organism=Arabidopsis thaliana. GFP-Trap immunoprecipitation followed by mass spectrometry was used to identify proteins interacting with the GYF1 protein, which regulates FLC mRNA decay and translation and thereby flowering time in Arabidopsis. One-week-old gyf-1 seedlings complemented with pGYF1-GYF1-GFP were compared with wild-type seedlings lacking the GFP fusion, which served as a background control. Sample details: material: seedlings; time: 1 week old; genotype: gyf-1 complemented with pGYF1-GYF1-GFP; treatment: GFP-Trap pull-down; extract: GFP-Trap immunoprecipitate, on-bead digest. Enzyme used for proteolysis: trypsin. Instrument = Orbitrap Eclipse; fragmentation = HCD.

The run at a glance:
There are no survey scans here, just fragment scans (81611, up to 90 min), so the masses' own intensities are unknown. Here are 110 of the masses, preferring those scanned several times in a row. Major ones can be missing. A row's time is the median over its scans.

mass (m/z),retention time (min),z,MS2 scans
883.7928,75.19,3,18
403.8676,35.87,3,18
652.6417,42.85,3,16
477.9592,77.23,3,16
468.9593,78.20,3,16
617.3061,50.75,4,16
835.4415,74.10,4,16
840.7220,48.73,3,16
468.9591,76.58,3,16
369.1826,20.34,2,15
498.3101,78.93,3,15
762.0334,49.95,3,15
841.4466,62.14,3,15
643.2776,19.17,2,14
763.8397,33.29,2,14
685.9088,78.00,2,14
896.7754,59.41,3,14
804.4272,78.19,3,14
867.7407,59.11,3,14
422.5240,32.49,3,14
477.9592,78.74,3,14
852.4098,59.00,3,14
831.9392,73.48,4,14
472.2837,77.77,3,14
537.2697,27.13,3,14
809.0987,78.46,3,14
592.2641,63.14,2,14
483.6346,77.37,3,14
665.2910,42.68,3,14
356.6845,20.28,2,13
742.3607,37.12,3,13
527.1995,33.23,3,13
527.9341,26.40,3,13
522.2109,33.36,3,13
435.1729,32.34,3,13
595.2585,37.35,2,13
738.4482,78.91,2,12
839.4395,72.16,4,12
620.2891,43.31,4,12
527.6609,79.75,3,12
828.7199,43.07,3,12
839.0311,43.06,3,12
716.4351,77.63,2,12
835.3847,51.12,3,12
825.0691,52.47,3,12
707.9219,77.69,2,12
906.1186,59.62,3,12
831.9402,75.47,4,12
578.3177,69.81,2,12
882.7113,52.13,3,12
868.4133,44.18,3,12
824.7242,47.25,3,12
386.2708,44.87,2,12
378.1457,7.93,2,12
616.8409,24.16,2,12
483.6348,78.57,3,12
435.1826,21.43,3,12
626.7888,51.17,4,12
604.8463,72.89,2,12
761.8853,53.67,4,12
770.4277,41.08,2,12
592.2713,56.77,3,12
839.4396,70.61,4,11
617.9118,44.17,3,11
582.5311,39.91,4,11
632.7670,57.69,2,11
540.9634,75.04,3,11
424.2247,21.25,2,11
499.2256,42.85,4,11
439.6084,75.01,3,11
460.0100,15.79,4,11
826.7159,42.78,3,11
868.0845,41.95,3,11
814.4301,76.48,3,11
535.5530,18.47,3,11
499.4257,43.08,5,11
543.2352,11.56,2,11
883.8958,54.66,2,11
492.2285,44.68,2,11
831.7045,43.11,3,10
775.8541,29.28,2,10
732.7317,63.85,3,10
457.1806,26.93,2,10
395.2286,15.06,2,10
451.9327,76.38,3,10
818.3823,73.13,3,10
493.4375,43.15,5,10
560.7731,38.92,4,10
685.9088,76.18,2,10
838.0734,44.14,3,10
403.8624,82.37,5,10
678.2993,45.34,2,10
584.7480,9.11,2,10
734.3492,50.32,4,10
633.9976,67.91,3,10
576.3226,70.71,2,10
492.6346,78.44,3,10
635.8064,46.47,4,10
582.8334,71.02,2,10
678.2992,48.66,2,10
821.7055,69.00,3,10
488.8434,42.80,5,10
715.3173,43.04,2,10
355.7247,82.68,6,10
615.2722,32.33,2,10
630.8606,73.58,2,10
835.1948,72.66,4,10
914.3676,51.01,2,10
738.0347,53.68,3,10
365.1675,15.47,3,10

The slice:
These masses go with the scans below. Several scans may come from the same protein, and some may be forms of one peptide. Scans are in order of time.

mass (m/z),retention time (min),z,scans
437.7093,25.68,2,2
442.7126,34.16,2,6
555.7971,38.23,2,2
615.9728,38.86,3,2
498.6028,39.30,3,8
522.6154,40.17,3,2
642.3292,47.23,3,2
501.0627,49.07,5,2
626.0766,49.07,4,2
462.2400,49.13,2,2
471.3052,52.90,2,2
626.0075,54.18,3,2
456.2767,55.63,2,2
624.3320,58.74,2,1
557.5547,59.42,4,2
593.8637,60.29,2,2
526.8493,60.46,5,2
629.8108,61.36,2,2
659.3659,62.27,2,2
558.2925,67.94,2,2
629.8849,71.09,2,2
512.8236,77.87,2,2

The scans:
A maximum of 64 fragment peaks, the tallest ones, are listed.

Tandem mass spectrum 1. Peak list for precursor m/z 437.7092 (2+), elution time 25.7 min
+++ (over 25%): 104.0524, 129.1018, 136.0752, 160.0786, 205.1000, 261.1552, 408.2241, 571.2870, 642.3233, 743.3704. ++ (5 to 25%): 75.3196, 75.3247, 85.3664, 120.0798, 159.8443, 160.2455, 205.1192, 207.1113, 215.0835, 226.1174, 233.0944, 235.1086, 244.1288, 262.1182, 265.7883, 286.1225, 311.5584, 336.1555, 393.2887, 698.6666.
Sequence: MTAYFNK (confidence 99%)
Fragment assignments: {"y2": 261.1552, "y3": 408.2241, "y4": 571.2870, "y5": 642.3233, "y6": 743.3704, "b2": 233.0944, "y1-H2O": 129.1018, "y2-NH3": 244.1288, "b2-H2O": 215.0835, "b3-H2O": 286.1225, "a2": 205.1000, "int AY-CO": 207.1113, "int AY": 235.1086, "int FN": 262.1182, "int TAY": 336.1555, "M immonium": 104.0524, "F immonium": 120.0798, "Y immonium": 136.0752}

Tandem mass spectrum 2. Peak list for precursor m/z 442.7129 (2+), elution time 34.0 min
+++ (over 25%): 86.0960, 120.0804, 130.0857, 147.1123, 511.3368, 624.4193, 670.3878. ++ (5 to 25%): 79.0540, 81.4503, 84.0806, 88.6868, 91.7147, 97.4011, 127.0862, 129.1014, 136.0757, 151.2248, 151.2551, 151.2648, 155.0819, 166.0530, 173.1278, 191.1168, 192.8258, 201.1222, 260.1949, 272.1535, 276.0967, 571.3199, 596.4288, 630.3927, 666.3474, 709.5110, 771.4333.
Sequence: not identified

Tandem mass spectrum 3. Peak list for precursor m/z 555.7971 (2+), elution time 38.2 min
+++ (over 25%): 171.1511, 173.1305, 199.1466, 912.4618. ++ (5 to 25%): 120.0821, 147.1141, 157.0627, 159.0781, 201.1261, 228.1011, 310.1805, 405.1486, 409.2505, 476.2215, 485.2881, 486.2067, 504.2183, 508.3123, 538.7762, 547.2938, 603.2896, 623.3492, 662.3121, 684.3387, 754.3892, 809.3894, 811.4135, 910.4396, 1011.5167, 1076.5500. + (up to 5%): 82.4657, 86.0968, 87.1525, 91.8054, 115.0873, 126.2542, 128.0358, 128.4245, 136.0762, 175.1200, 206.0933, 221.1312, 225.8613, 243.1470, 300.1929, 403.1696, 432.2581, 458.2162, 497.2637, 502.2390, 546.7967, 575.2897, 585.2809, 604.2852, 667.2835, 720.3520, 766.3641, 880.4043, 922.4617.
Sequence: VVTGMDVVYK (confidence 99%)
Fragment assignments: {"y1": 147.1141, "y2": 310.1805, "y3": 409.2505, "y5": 623.3492, "y6": 754.3892, "y7": 811.4135, "y8": 912.4618, "b2": 199.1466, "b3": 300.1929, "b6": 603.2896, "y9-H2O²⁺": 497.2637, "b6-H2O": 585.2809, "a2": 171.1511, "a6": 575.2897, "precursor-H2O²⁺": 546.7967, "precursor-NH3²⁺": 547.2938, "int TG": 159.0781, "int VT-CO": 173.1305, "int VT": 201.1261, "int GMDV": 403.1696, "int TGMD": 405.1486, "Y immonium": 136.0762}

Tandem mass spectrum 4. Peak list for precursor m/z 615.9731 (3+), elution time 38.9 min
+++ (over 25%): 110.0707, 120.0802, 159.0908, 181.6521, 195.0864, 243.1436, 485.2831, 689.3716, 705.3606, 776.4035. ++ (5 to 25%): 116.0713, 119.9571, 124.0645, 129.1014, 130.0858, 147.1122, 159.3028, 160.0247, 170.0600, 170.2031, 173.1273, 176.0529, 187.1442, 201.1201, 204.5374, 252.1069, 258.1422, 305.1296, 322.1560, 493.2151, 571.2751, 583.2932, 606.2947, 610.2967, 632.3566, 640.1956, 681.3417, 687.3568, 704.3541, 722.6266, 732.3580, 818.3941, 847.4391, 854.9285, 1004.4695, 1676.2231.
Sequence: HGGPGSIVHWHLEYEK (confidence 99%)
Fragment assignments: {"y1": 147.1122, "y5": 681.3417, "y6": 818.3941, "y7": 1004.4695, "y8²⁺": 571.2751, "y15²⁺": 854.9285, "b2": 195.0864, "b3": 252.1069, "b6": 493.2151, "b7": 606.2947, "b8": 705.3606, "b11²⁺": 583.2932, "b13²⁺": 704.3541, "y1-H2O": 129.1014, "y1-NH3": 130.0858, "y2-H2O": 258.1422, "b8-H2O": 687.3568, "precursor-NH3³⁺": 610.2967, "H immonium": 110.0707, "W immonium": 159.0908}

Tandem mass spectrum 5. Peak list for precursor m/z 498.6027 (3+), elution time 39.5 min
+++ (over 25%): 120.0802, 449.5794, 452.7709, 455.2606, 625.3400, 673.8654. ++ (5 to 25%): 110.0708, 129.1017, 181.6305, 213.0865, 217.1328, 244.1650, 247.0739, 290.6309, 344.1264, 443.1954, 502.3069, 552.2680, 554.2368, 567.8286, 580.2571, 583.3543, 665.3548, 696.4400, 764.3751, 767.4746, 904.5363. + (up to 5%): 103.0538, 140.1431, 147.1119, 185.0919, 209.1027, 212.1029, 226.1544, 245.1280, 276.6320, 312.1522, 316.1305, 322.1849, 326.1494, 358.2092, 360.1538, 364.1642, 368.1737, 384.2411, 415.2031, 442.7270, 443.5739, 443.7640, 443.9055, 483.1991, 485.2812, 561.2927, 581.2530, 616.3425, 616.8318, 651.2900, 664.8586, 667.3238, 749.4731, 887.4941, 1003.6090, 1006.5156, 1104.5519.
Sequence: FPDMVHALKPNPK (confidence 99%)
Fragment assignments: {"y1": 147.1119, "y2": 244.1650, "y3": 358.2092, "y4": 455.2606, "y5": 583.3543, "y6": 696.4400, "y7": 767.4746, "y7²⁺": 384.2411, "y8": 904.5363, "y8²⁺": 452.7709, "y9": 1003.6090, "y9²⁺": 502.3069, "y10²⁺": 567.8286, "y11²⁺": 625.3400, "y12²⁺": 673.8654, "y12³⁺": 449.5794, "b2": 245.1280, "b3": 360.1538, "b6²⁺": 364.1642, "y1-H2O": 129.1017, "y2-H2O": 226.1544, "y11-NH3²⁺": 616.8318, "y12-H2O²⁺": 664.8586, "a2": 217.1328, "int PD-CO": 185.0919, "int HA": 209.1027, "int PN": 212.1029, "int PD": 213.0865, "int DM": 247.0739, "int HAL": 322.1849, "int PDM": 344.1264, "int MVH": 368.1737, "int PDMV": 443.1954, "int DMVH": 483.1991, "int PDMVH": 580.2571, "int PDMVHA": 651.2900, "H immonium": 110.0708, "F immonium": 120.0802, "y12-H2O²⁺ iso1": 665.3548}

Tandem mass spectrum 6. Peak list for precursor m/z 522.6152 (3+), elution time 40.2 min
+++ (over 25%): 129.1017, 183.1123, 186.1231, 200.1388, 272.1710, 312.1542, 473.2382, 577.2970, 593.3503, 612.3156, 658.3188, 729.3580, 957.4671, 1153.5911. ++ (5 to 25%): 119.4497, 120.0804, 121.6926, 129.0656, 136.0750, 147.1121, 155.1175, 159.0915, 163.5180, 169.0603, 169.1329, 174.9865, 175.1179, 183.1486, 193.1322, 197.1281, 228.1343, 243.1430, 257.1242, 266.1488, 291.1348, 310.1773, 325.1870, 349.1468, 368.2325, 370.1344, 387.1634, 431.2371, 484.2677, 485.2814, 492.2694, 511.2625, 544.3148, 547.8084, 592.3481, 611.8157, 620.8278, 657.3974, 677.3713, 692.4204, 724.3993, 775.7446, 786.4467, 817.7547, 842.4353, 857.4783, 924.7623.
Sequence: NLGKPVDLAGQYYK (confidence 99%)
Fragment assignments: {"y1": 147.1121, "y2": 310.1773, "y3": 473.2382, "y5": 658.3188, "y6": 729.3580, "y7": 842.4353, "y8": 957.4671, "y10": 1153.5911, "y10²⁺": 577.2970, "b2": 228.1343, "b7": 724.3993, "y1-H2O": 129.1017, "b6-NH3": 592.3481, "a2": 200.1388, "int AG": 129.0656, "int PV-CO": 169.1329, "int GK": 186.1231, "int PV": 197.1281, "int AGQ": 257.1242, "int PVD": 312.1542, "Y immonium": 136.0750}

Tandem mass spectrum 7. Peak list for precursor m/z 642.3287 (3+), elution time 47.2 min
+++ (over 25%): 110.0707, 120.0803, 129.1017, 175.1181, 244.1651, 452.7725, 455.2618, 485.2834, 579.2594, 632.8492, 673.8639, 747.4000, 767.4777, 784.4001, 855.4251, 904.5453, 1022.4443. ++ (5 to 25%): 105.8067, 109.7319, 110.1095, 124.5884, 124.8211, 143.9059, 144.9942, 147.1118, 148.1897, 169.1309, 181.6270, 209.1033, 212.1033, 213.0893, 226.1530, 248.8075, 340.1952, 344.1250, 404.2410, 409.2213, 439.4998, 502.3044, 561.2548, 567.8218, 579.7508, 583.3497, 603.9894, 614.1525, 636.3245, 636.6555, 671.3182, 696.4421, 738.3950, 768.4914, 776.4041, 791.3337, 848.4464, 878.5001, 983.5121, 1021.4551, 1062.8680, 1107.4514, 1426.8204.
Relative to scan 5, this peptide measures about 431.18 Da heavier. The peaks in common include that scan's y5, y6, y7, y8, y8²⁺, y9²⁺, y10²⁺ and y12²⁺. Moved by the same mass, divided by the ion's charge: that scan's b3 to 791.3337 (b7 here), b6²⁺ to 579.7508 (b10²⁺ here).
Sequence: DGMKFPDMVHALKPNPK (confidence 99%)
Fragment assignments: {"y1": 147.1118, "y2": 244.1651, "y4": 455.2618, "y5": 583.3497, "y6": 696.4421, "y7": 767.4777, "y8": 904.5453, "y8²⁺": 452.7725, "y9²⁺": 502.3044, "y10²⁺": 567.8218, "y12²⁺": 673.8639, "y13²⁺": 747.4000, "y16³⁺": 603.9894, "b5": 579.2594, "b7": 791.3337, "b9": 1021.4551, "b10²⁺": 579.7508, "b14²⁺": 784.4001, "y1-H2O": 129.1017, "y2-H2O": 226.1530, "y3-H2O": 340.1952, "y13-H2O²⁺": 738.3950, "b5-H2O": 561.2548, "precursor-H2O³⁺": 636.3245, "precursor-NH3³⁺": 636.6555, "int HA": 209.1033, "int PN": 212.1033, "int PDM": 344.1250, "H immonium": 110.0707, "F immonium": 120.0803}

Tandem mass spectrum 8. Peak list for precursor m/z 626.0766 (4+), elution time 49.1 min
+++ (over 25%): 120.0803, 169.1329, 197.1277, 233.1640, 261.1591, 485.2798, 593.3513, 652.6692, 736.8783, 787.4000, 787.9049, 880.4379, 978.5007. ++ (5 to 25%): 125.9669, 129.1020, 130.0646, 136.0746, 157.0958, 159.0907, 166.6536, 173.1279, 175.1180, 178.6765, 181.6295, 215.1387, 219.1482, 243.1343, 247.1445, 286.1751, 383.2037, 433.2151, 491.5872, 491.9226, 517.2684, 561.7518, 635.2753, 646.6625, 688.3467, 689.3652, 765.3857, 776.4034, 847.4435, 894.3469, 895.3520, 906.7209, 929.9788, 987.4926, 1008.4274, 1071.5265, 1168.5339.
Sequence: LFVGEPVWTPYNRPHDHLPAR (confidence 99%)
Fragment assignments: {"y1": 175.1180, "y5": 593.3513, "y11²⁺": 688.3467, "y12²⁺": 736.8783, "y12³⁺": 491.5872, "y13²⁺": 787.4000, "y14²⁺": 880.4379, "y15²⁺": 929.9788, "y16²⁺": 978.5007, "y16³⁺": 652.6692, "y18²⁺": 1071.5265, "b2": 261.1591, "b20³⁺": 776.4034, "a2": 233.1640, "int VG-CO": 129.1020, "int VG": 157.0958, "int PV-CO": 169.1329, "int PV": 197.1277, "int FV-CO": 219.1482, "int FV": 247.1445, "int PVW": 383.2037, "F immonium": 120.0803, "Y immonium": 136.0746, "W immonium": 159.0907, "y12³⁺ iso1": 491.9226, "y13²⁺ iso1": 787.9049}

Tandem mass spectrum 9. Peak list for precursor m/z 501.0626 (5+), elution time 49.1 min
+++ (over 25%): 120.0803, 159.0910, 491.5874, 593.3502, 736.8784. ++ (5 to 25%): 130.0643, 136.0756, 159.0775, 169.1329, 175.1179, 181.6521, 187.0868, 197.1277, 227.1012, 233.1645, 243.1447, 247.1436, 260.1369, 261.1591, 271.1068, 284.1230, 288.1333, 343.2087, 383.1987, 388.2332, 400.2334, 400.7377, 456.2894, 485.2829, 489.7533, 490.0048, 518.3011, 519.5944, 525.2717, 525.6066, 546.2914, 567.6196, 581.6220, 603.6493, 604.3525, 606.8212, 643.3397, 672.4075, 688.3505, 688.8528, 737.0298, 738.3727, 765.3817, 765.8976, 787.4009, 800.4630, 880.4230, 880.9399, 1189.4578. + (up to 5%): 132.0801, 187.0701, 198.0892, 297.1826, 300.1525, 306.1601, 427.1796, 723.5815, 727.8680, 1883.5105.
Same neutral mass as scan 8, in a different charge state and at about the same time. Shared peaks include scan 8's b2, y1, y5, y11²⁺, y12²⁺, y12³⁺ and y13²⁺.
Sequence: LFVGEPVWTPYNRPHDHLPAR (confidence 99%)
Fragment assignments: {"y1": 175.1179, "y3": 343.2087, "y4": 456.2894, "y5": 593.3502, "y5²⁺": 297.1826, "y10²⁺": 606.8212, "y11²⁺": 688.3505, "y12²⁺": 736.8784, "y12³⁺": 491.5874, "y13²⁺": 787.4009, "y13³⁺": 525.2717, "b2": 261.1591, "b5": 546.2914, "b6": 643.3397, "y12-H2O²⁺": 727.8680, "a2": 233.1645, "int GE-CO": 159.0775, "int PV-CO": 169.1329, "int GE": 187.0701, "int PV": 197.1277, "int EP": 227.1012, "int FV": 247.1436, "int WT-CO": 260.1369, "int GEP": 284.1230, "int WT": 288.1333, "int PYNRPH": 765.3817, "F immonium": 120.0803, "Y immonium": 136.0756, "W immonium": 159.0910, "y13³⁺ iso1": 525.6066, "y11²⁺ iso1": 688.8528}

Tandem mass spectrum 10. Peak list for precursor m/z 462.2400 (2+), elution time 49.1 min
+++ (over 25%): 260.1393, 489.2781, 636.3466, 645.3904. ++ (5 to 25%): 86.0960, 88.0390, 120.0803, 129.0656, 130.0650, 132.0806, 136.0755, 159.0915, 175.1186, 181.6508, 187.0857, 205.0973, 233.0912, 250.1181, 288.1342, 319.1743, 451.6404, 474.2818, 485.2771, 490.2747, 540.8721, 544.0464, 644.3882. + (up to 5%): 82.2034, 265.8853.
Sequence: TWFGLSGR (confidence 95%)
Fragment assignments: {"y1": 175.1186, "y3": 319.1743, "y5": 489.2781, "y6": 636.3466, "b2": 288.1342, "a2": 260.1393, "int FG": 205.0973, "L/I immonium": 86.0960, "F immonium": 120.0803, "W immonium": 159.0915}

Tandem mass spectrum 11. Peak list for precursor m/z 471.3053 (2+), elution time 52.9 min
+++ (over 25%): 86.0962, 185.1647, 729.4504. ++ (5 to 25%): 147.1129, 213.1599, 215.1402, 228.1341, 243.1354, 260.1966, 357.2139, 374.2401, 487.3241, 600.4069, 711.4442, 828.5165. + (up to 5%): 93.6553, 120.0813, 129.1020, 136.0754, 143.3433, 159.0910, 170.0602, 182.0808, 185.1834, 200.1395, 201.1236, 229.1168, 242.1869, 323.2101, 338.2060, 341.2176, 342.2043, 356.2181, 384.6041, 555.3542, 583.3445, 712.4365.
Sequence: IVEILNLK (confidence 99%)
Fragment assignments: {"y1": 147.1129, "y2": 260.1966, "y3": 374.2401, "y4": 487.3241, "y5": 600.4069, "y6": 729.4504, "y7": 828.5165, "b2": 213.1599, "b3": 342.2043, "y1-H2O": 129.1020, "y2-H2O": 242.1869, "y3-NH3": 357.2139, "y6-H2O": 711.4442, "a2": 185.1647, "int LN-CO": 200.1395, "int VE-CO": 201.1236, "int EI-CO": 215.1402, "int LN": 228.1341, "int VE": 229.1168, "int EI": 243.1354, "int EIL-H2O": 338.2060, "int ILN": 341.2176, "int EIL": 356.2181, "L/I immonium": 86.0962}

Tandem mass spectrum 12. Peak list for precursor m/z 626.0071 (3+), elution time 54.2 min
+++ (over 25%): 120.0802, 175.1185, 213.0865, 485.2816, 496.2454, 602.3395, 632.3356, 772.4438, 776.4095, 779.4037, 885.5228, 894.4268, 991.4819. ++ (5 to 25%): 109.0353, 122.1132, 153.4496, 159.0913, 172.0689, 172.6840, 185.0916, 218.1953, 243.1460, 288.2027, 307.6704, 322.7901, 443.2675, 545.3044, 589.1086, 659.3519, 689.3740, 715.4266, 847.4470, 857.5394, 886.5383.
Sequence: ILHHTIGLPDFSQELR (confidence 99%)
Fragment assignments: {"y1": 175.1185, "y2": 288.2027, "y4": 545.3044, "y5": 632.3356, "y6": 779.4037, "y7": 894.4268, "y8": 991.4819, "y8²⁺": 496.2454, "b5": 602.3395, "b6": 715.4266, "b7": 772.4438, "b8": 885.5228, "b8²⁺": 443.2675, "a8": 857.5394, "int PD-CO": 185.0916, "int PD": 213.0865, "F immonium": 120.0802}

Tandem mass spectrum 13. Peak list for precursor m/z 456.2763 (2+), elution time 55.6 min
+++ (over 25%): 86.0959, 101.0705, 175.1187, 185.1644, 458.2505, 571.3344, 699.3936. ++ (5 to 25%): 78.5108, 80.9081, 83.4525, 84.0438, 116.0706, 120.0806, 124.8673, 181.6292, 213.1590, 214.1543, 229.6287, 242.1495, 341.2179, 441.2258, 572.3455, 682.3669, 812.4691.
Sequence: VLQLPWR (confidence 99%)
Fragment assignments: {"y1": 175.1187, "y3": 458.2505, "y4": 571.3344, "y5": 699.3936, "y6": 812.4691, "b2": 213.1590, "b3": 341.2179, "y3-NH3": 441.2258, "y5-NH3": 682.3669, "a2": 185.1644, "int LQ-CO": 214.1543, "int LQ": 242.1495, "Q-NH3 immonium": 84.0438, "L/I immonium": 86.0959, "Q immonium": 101.0705}

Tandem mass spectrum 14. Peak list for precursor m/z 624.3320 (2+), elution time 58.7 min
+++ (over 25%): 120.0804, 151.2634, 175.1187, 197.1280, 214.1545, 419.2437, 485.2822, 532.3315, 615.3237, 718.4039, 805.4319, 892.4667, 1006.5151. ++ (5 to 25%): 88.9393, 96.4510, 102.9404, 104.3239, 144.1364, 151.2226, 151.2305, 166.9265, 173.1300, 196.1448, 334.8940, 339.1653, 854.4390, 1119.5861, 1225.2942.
Sequence: QLNSSWILMR (confidence 99%)
Fragment assignments: {"y1": 175.1187, "y3": 419.2437, "y4": 532.3315, "y5": 718.4039, "y6": 805.4319, "y7": 892.4667, "y8": 1006.5151, "y9": 1119.5861, "b3-NH3": 339.1653, "a2": 214.1545, "precursor-H2O²⁺": 615.3237}

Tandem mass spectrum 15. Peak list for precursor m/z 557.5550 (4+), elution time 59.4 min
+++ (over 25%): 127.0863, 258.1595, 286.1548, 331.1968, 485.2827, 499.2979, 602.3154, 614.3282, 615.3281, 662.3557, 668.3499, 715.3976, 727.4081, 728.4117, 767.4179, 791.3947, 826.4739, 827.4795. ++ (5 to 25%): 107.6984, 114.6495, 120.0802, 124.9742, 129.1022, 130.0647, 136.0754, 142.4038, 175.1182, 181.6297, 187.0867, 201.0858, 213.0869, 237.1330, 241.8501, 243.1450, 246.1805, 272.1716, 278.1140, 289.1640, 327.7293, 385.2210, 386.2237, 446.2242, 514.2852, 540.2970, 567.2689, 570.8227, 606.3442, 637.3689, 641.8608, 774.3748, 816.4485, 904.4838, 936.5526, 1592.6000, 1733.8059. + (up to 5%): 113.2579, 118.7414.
Sequence: KKPDPAIYNLAAETLGVDPSK (confidence 99%)
Fragment assignments: {"y3": 331.1968, "y4": 446.2242, "y6": 602.3154, "y7": 715.3976, "y8": 816.4485, "b2²⁺": 129.1022, "b6": 637.3689, "b9²⁺": 514.2852, "b10²⁺": 570.8227, "b11²⁺": 606.3442, "b12²⁺": 641.8608, "Y immonium": 136.0754}
Probable second peptide in the scan: VWVLDGGLPR, charge 2, m/z 556.32; its peaks: y1 175.1182, y2 272.1716, b2 286.1548, b3 385.2210, y5 499.2979, y6 614.3282, y7 727.4081, y8 826.4739

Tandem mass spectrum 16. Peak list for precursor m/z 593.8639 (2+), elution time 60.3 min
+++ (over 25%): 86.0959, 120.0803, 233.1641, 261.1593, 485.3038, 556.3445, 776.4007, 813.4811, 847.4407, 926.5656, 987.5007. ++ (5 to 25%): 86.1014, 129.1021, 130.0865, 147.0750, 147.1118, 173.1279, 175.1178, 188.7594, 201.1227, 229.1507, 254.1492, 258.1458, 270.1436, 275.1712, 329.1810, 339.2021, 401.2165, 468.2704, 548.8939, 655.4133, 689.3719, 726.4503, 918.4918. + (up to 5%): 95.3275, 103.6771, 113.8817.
Sequence: FLLSAVAPLQK (confidence 99%)
Fragment assignments: {"y1": 147.1118, "y2": 275.1712, "y4": 485.3038, "y5": 556.3445, "y6": 655.4133, "y7": 726.4503, "y8": 813.4811, "y9": 926.5656, "b2": 261.1593, "y1-H2O": 129.1021, "y1-NH3": 130.0865, "y2-NH3": 258.1458, "a2": 233.1641, "int LS-CO": 173.1279, "int LS": 201.1227, "int SAVA": 329.1810, "int PLQ": 339.2021, "L/I immonium": 86.0959, "F immonium": 120.0803}

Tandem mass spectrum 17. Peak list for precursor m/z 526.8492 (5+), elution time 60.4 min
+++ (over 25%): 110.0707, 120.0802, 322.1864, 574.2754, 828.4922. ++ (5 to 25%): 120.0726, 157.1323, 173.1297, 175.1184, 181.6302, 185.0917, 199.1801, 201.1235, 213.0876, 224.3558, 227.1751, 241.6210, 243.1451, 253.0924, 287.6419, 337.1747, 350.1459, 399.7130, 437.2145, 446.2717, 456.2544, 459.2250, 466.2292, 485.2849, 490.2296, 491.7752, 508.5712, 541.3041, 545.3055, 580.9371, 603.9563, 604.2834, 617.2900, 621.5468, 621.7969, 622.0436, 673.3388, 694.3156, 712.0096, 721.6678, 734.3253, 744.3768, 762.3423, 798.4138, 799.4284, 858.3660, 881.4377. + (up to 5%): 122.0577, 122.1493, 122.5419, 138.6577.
Sequence: FPDHPDIATLHDNFEHAVHDFR (confidence 90%)
Fragment assignments: {"y1": 175.1184, "y2": 322.1864, "y3": 437.2145, "y4": 574.2754, "y4²⁺": 287.6419, "y5": 673.3388, "y5²⁺": 337.1747, "y6": 744.3768, "y7": 881.4377, "y12²⁺": 762.3423, "y12³⁺": 508.5712, "y18³⁺": 712.0096, "int PD-CO": 185.0917, "int PD": 213.0876, "int DH": 253.0924, "int PDH": 350.1459, "H immonium": 110.0707, "F immonium": 120.0802}

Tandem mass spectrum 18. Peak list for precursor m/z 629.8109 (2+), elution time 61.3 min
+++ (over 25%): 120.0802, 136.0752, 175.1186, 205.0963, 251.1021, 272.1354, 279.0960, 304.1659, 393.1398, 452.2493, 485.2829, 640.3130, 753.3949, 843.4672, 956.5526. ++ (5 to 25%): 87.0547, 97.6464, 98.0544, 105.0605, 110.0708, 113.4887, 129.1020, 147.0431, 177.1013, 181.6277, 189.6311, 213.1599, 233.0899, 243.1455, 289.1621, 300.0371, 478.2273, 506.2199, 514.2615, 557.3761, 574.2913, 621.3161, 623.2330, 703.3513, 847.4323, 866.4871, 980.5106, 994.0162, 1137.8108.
Sequence: YDNLIGMFGTK (confidence 99%)
Fragment assignments: {"y4": 452.2493, "y6": 640.3130, "y7": 753.3949, "y8": 866.4871, "y9": 980.5106, "b2": 279.0960, "b3": 393.1398, "b4": 506.2199, "y1-H2O": 129.1020, "a2": 251.1021, "a4": 478.2273, "N immonium": 87.0547, "F immonium": 120.0802, "Y immonium": 136.0752}
Probable second peptide in the scan: GFVLGNDGVLLR, charge 2, m/z 630.36; its peaks: y1 175.1186, b2 205.0963, b3 304.1659, y5 557.3761, y8 843.4672, y9 956.5526

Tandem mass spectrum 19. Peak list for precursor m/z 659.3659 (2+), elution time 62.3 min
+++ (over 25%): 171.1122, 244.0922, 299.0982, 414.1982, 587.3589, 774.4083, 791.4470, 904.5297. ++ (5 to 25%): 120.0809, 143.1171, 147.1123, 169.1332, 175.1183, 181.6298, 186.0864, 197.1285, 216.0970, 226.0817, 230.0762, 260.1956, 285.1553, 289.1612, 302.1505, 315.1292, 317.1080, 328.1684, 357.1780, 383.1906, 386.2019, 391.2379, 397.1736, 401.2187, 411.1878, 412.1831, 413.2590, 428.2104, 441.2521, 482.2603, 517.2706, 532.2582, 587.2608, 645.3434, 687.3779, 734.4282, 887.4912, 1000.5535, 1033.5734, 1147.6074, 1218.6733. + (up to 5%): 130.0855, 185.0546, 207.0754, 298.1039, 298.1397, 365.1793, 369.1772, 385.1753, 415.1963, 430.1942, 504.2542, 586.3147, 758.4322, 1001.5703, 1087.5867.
Sequence: VANEIGFPVMIK (confidence 99%)
Fragment assignments: {"y1": 147.1123, "y2": 260.1956, "y3": 391.2379, "y5": 587.3589, "y6": 734.4282, "y7": 791.4470, "y8": 904.5297, "y9": 1033.5734, "y10": 1147.6074, "b2": 171.1122, "b3": 285.1553, "b4": 414.1982, "y1-NH3": 130.0855, "b4-NH3": 397.1736, "a2": 143.1171, "a4": 386.2019, "int PV-CO": 169.1332, "int AN": 186.0864, "int PV": 197.1285, "int NE-CO": 216.0970, "int NE-H2O": 226.0817, "int NE": 244.0922, "int GFP": 302.1505, "int ANE": 315.1292, "int PVM": 328.1684, "int NEI": 357.1780, "int GFPV": 401.2187, "int ANEI": 428.2104, "int PVMI": 441.2521, "F immonium": 120.0809}

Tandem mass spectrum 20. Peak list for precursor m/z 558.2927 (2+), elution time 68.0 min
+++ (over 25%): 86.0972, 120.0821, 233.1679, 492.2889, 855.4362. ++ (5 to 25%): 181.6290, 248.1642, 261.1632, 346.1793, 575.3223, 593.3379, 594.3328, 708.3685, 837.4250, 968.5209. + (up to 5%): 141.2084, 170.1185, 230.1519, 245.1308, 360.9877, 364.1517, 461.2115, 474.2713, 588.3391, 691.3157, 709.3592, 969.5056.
Sequence: FLFDTPFTK (confidence 99%)
Fragment assignments: {"y2": 248.1642, "y4": 492.2889, "y5": 593.3379, "y6": 708.3685, "y7": 855.4362, "y8": 968.5209, "b2": 261.1632, "y2-H2O": 230.1519, "y5-H2O": 575.3223, "y7-H2O": 837.4250, "a2": 233.1679, "int PF": 245.1308, "int TPF": 346.1793, "int FDTP": 461.2115, "L/I immonium": 86.0972, "F immonium": 120.0821}

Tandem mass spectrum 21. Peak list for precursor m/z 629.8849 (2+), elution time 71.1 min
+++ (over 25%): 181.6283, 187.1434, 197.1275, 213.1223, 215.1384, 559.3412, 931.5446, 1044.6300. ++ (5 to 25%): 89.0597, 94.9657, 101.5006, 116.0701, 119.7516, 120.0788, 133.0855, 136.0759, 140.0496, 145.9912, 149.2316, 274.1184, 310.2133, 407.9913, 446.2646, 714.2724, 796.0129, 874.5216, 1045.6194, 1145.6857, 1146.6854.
Sequence: ITIGTTLLDAIK (confidence 99%)
Fragment assignments: {"y4": 446.2646, "y5": 559.3412, "y8": 874.5216, "y9": 931.5446, "y10": 1044.6300, "y11": 1145.6857, "b2": 215.1384, "b2-H2O": 197.1275, "b3-H2O": 310.2133, "a2": 187.1434, "y11 iso1": 1146.6854}

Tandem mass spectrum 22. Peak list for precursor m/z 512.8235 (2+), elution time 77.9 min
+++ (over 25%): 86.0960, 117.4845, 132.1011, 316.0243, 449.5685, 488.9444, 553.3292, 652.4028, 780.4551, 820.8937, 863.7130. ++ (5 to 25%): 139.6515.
Sequence: IPSIAAVQLI (confidence 90%)
Fragment assignments: {"y1": 132.1011, "b6": 553.3292, "b7": 652.4028, "b8": 780.4551, "L/I immonium": 86.0960}

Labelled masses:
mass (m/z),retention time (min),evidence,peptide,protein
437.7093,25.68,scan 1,MTAYFNK,CBBY
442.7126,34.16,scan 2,unknown,-
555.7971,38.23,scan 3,VVTGMDVVYK,CYP20-1
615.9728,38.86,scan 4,HGGPGSIVHWHLEYEK,MLP34
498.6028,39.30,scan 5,FPDMVHALKPNPK,CAT2 (or a close relative)
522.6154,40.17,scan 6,NLGKPVDLAGQYYK,HISN4
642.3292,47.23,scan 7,DGMKFPDMVHALKPNPK,CAT2 (or a close relative)
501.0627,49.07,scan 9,LFVGEPVWTPYNRPHDHLPAR,ARD3 (or a close relative)
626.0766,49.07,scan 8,LFVGEPVWTPYNRPHDHLPAR,ARD3 (or a close relative)
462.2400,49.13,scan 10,TWFGLSGR,hypothetical protein (A0A7G2EV96)
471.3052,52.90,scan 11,IVEILNLK,At3g02760
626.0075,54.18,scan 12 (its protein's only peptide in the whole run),ILHHTIGLPDFSQELR,PDC3 (or a close relative) (rests on one peptide)
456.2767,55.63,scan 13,VLQLPWR,CRY1
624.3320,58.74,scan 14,QLNSSWILMR,APP2
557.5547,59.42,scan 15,KKPDPAIYNLAAETLGVDPSK,CBBY
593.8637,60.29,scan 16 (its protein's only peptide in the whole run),FLLSAVAPLQK,BSK2 (rests on one peptide)
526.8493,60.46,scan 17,FPDHPDIATLHDNFEHAVHDFR,LACS6
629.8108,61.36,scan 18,YDNLIGMFGTK,At3g02760
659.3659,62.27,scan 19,VANEIGFPVMIK,CAC2
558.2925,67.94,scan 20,FLFDTPFTK,SPK1
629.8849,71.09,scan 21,ITIGTTLLDAIK,hypothetical protein (A0A7G2EV96)
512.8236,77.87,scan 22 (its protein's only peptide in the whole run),IPSIAAVQLI,NIFU2 (rests on one peptide)

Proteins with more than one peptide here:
- Scans 1 and 15: 2 peptides of CBBY-like protein (CBBY, Q94K71). These scans cover residues 130-136 and 232-252 of its 319 residues.
- Scans 5 and 7: 2 peptides of Catalase-2 (CAT2, P25819). These scans cover residues 147-163 of its 492 residues. Each could also come from a close relative.
- Scans 10 and 21: 2 peptides of hypothetical protein (AT9943_LOCUS12928, A0A7G2EV96). These scans cover residues 1023-1042 of its 1194 residues.
- Scans 11 and 18: 2 peptides of Histidine--tRNA ligase, cytoplasmic (At3g02760, F4IYF8). These scans cover residues 98-105 and 744-754 of its 883 residues.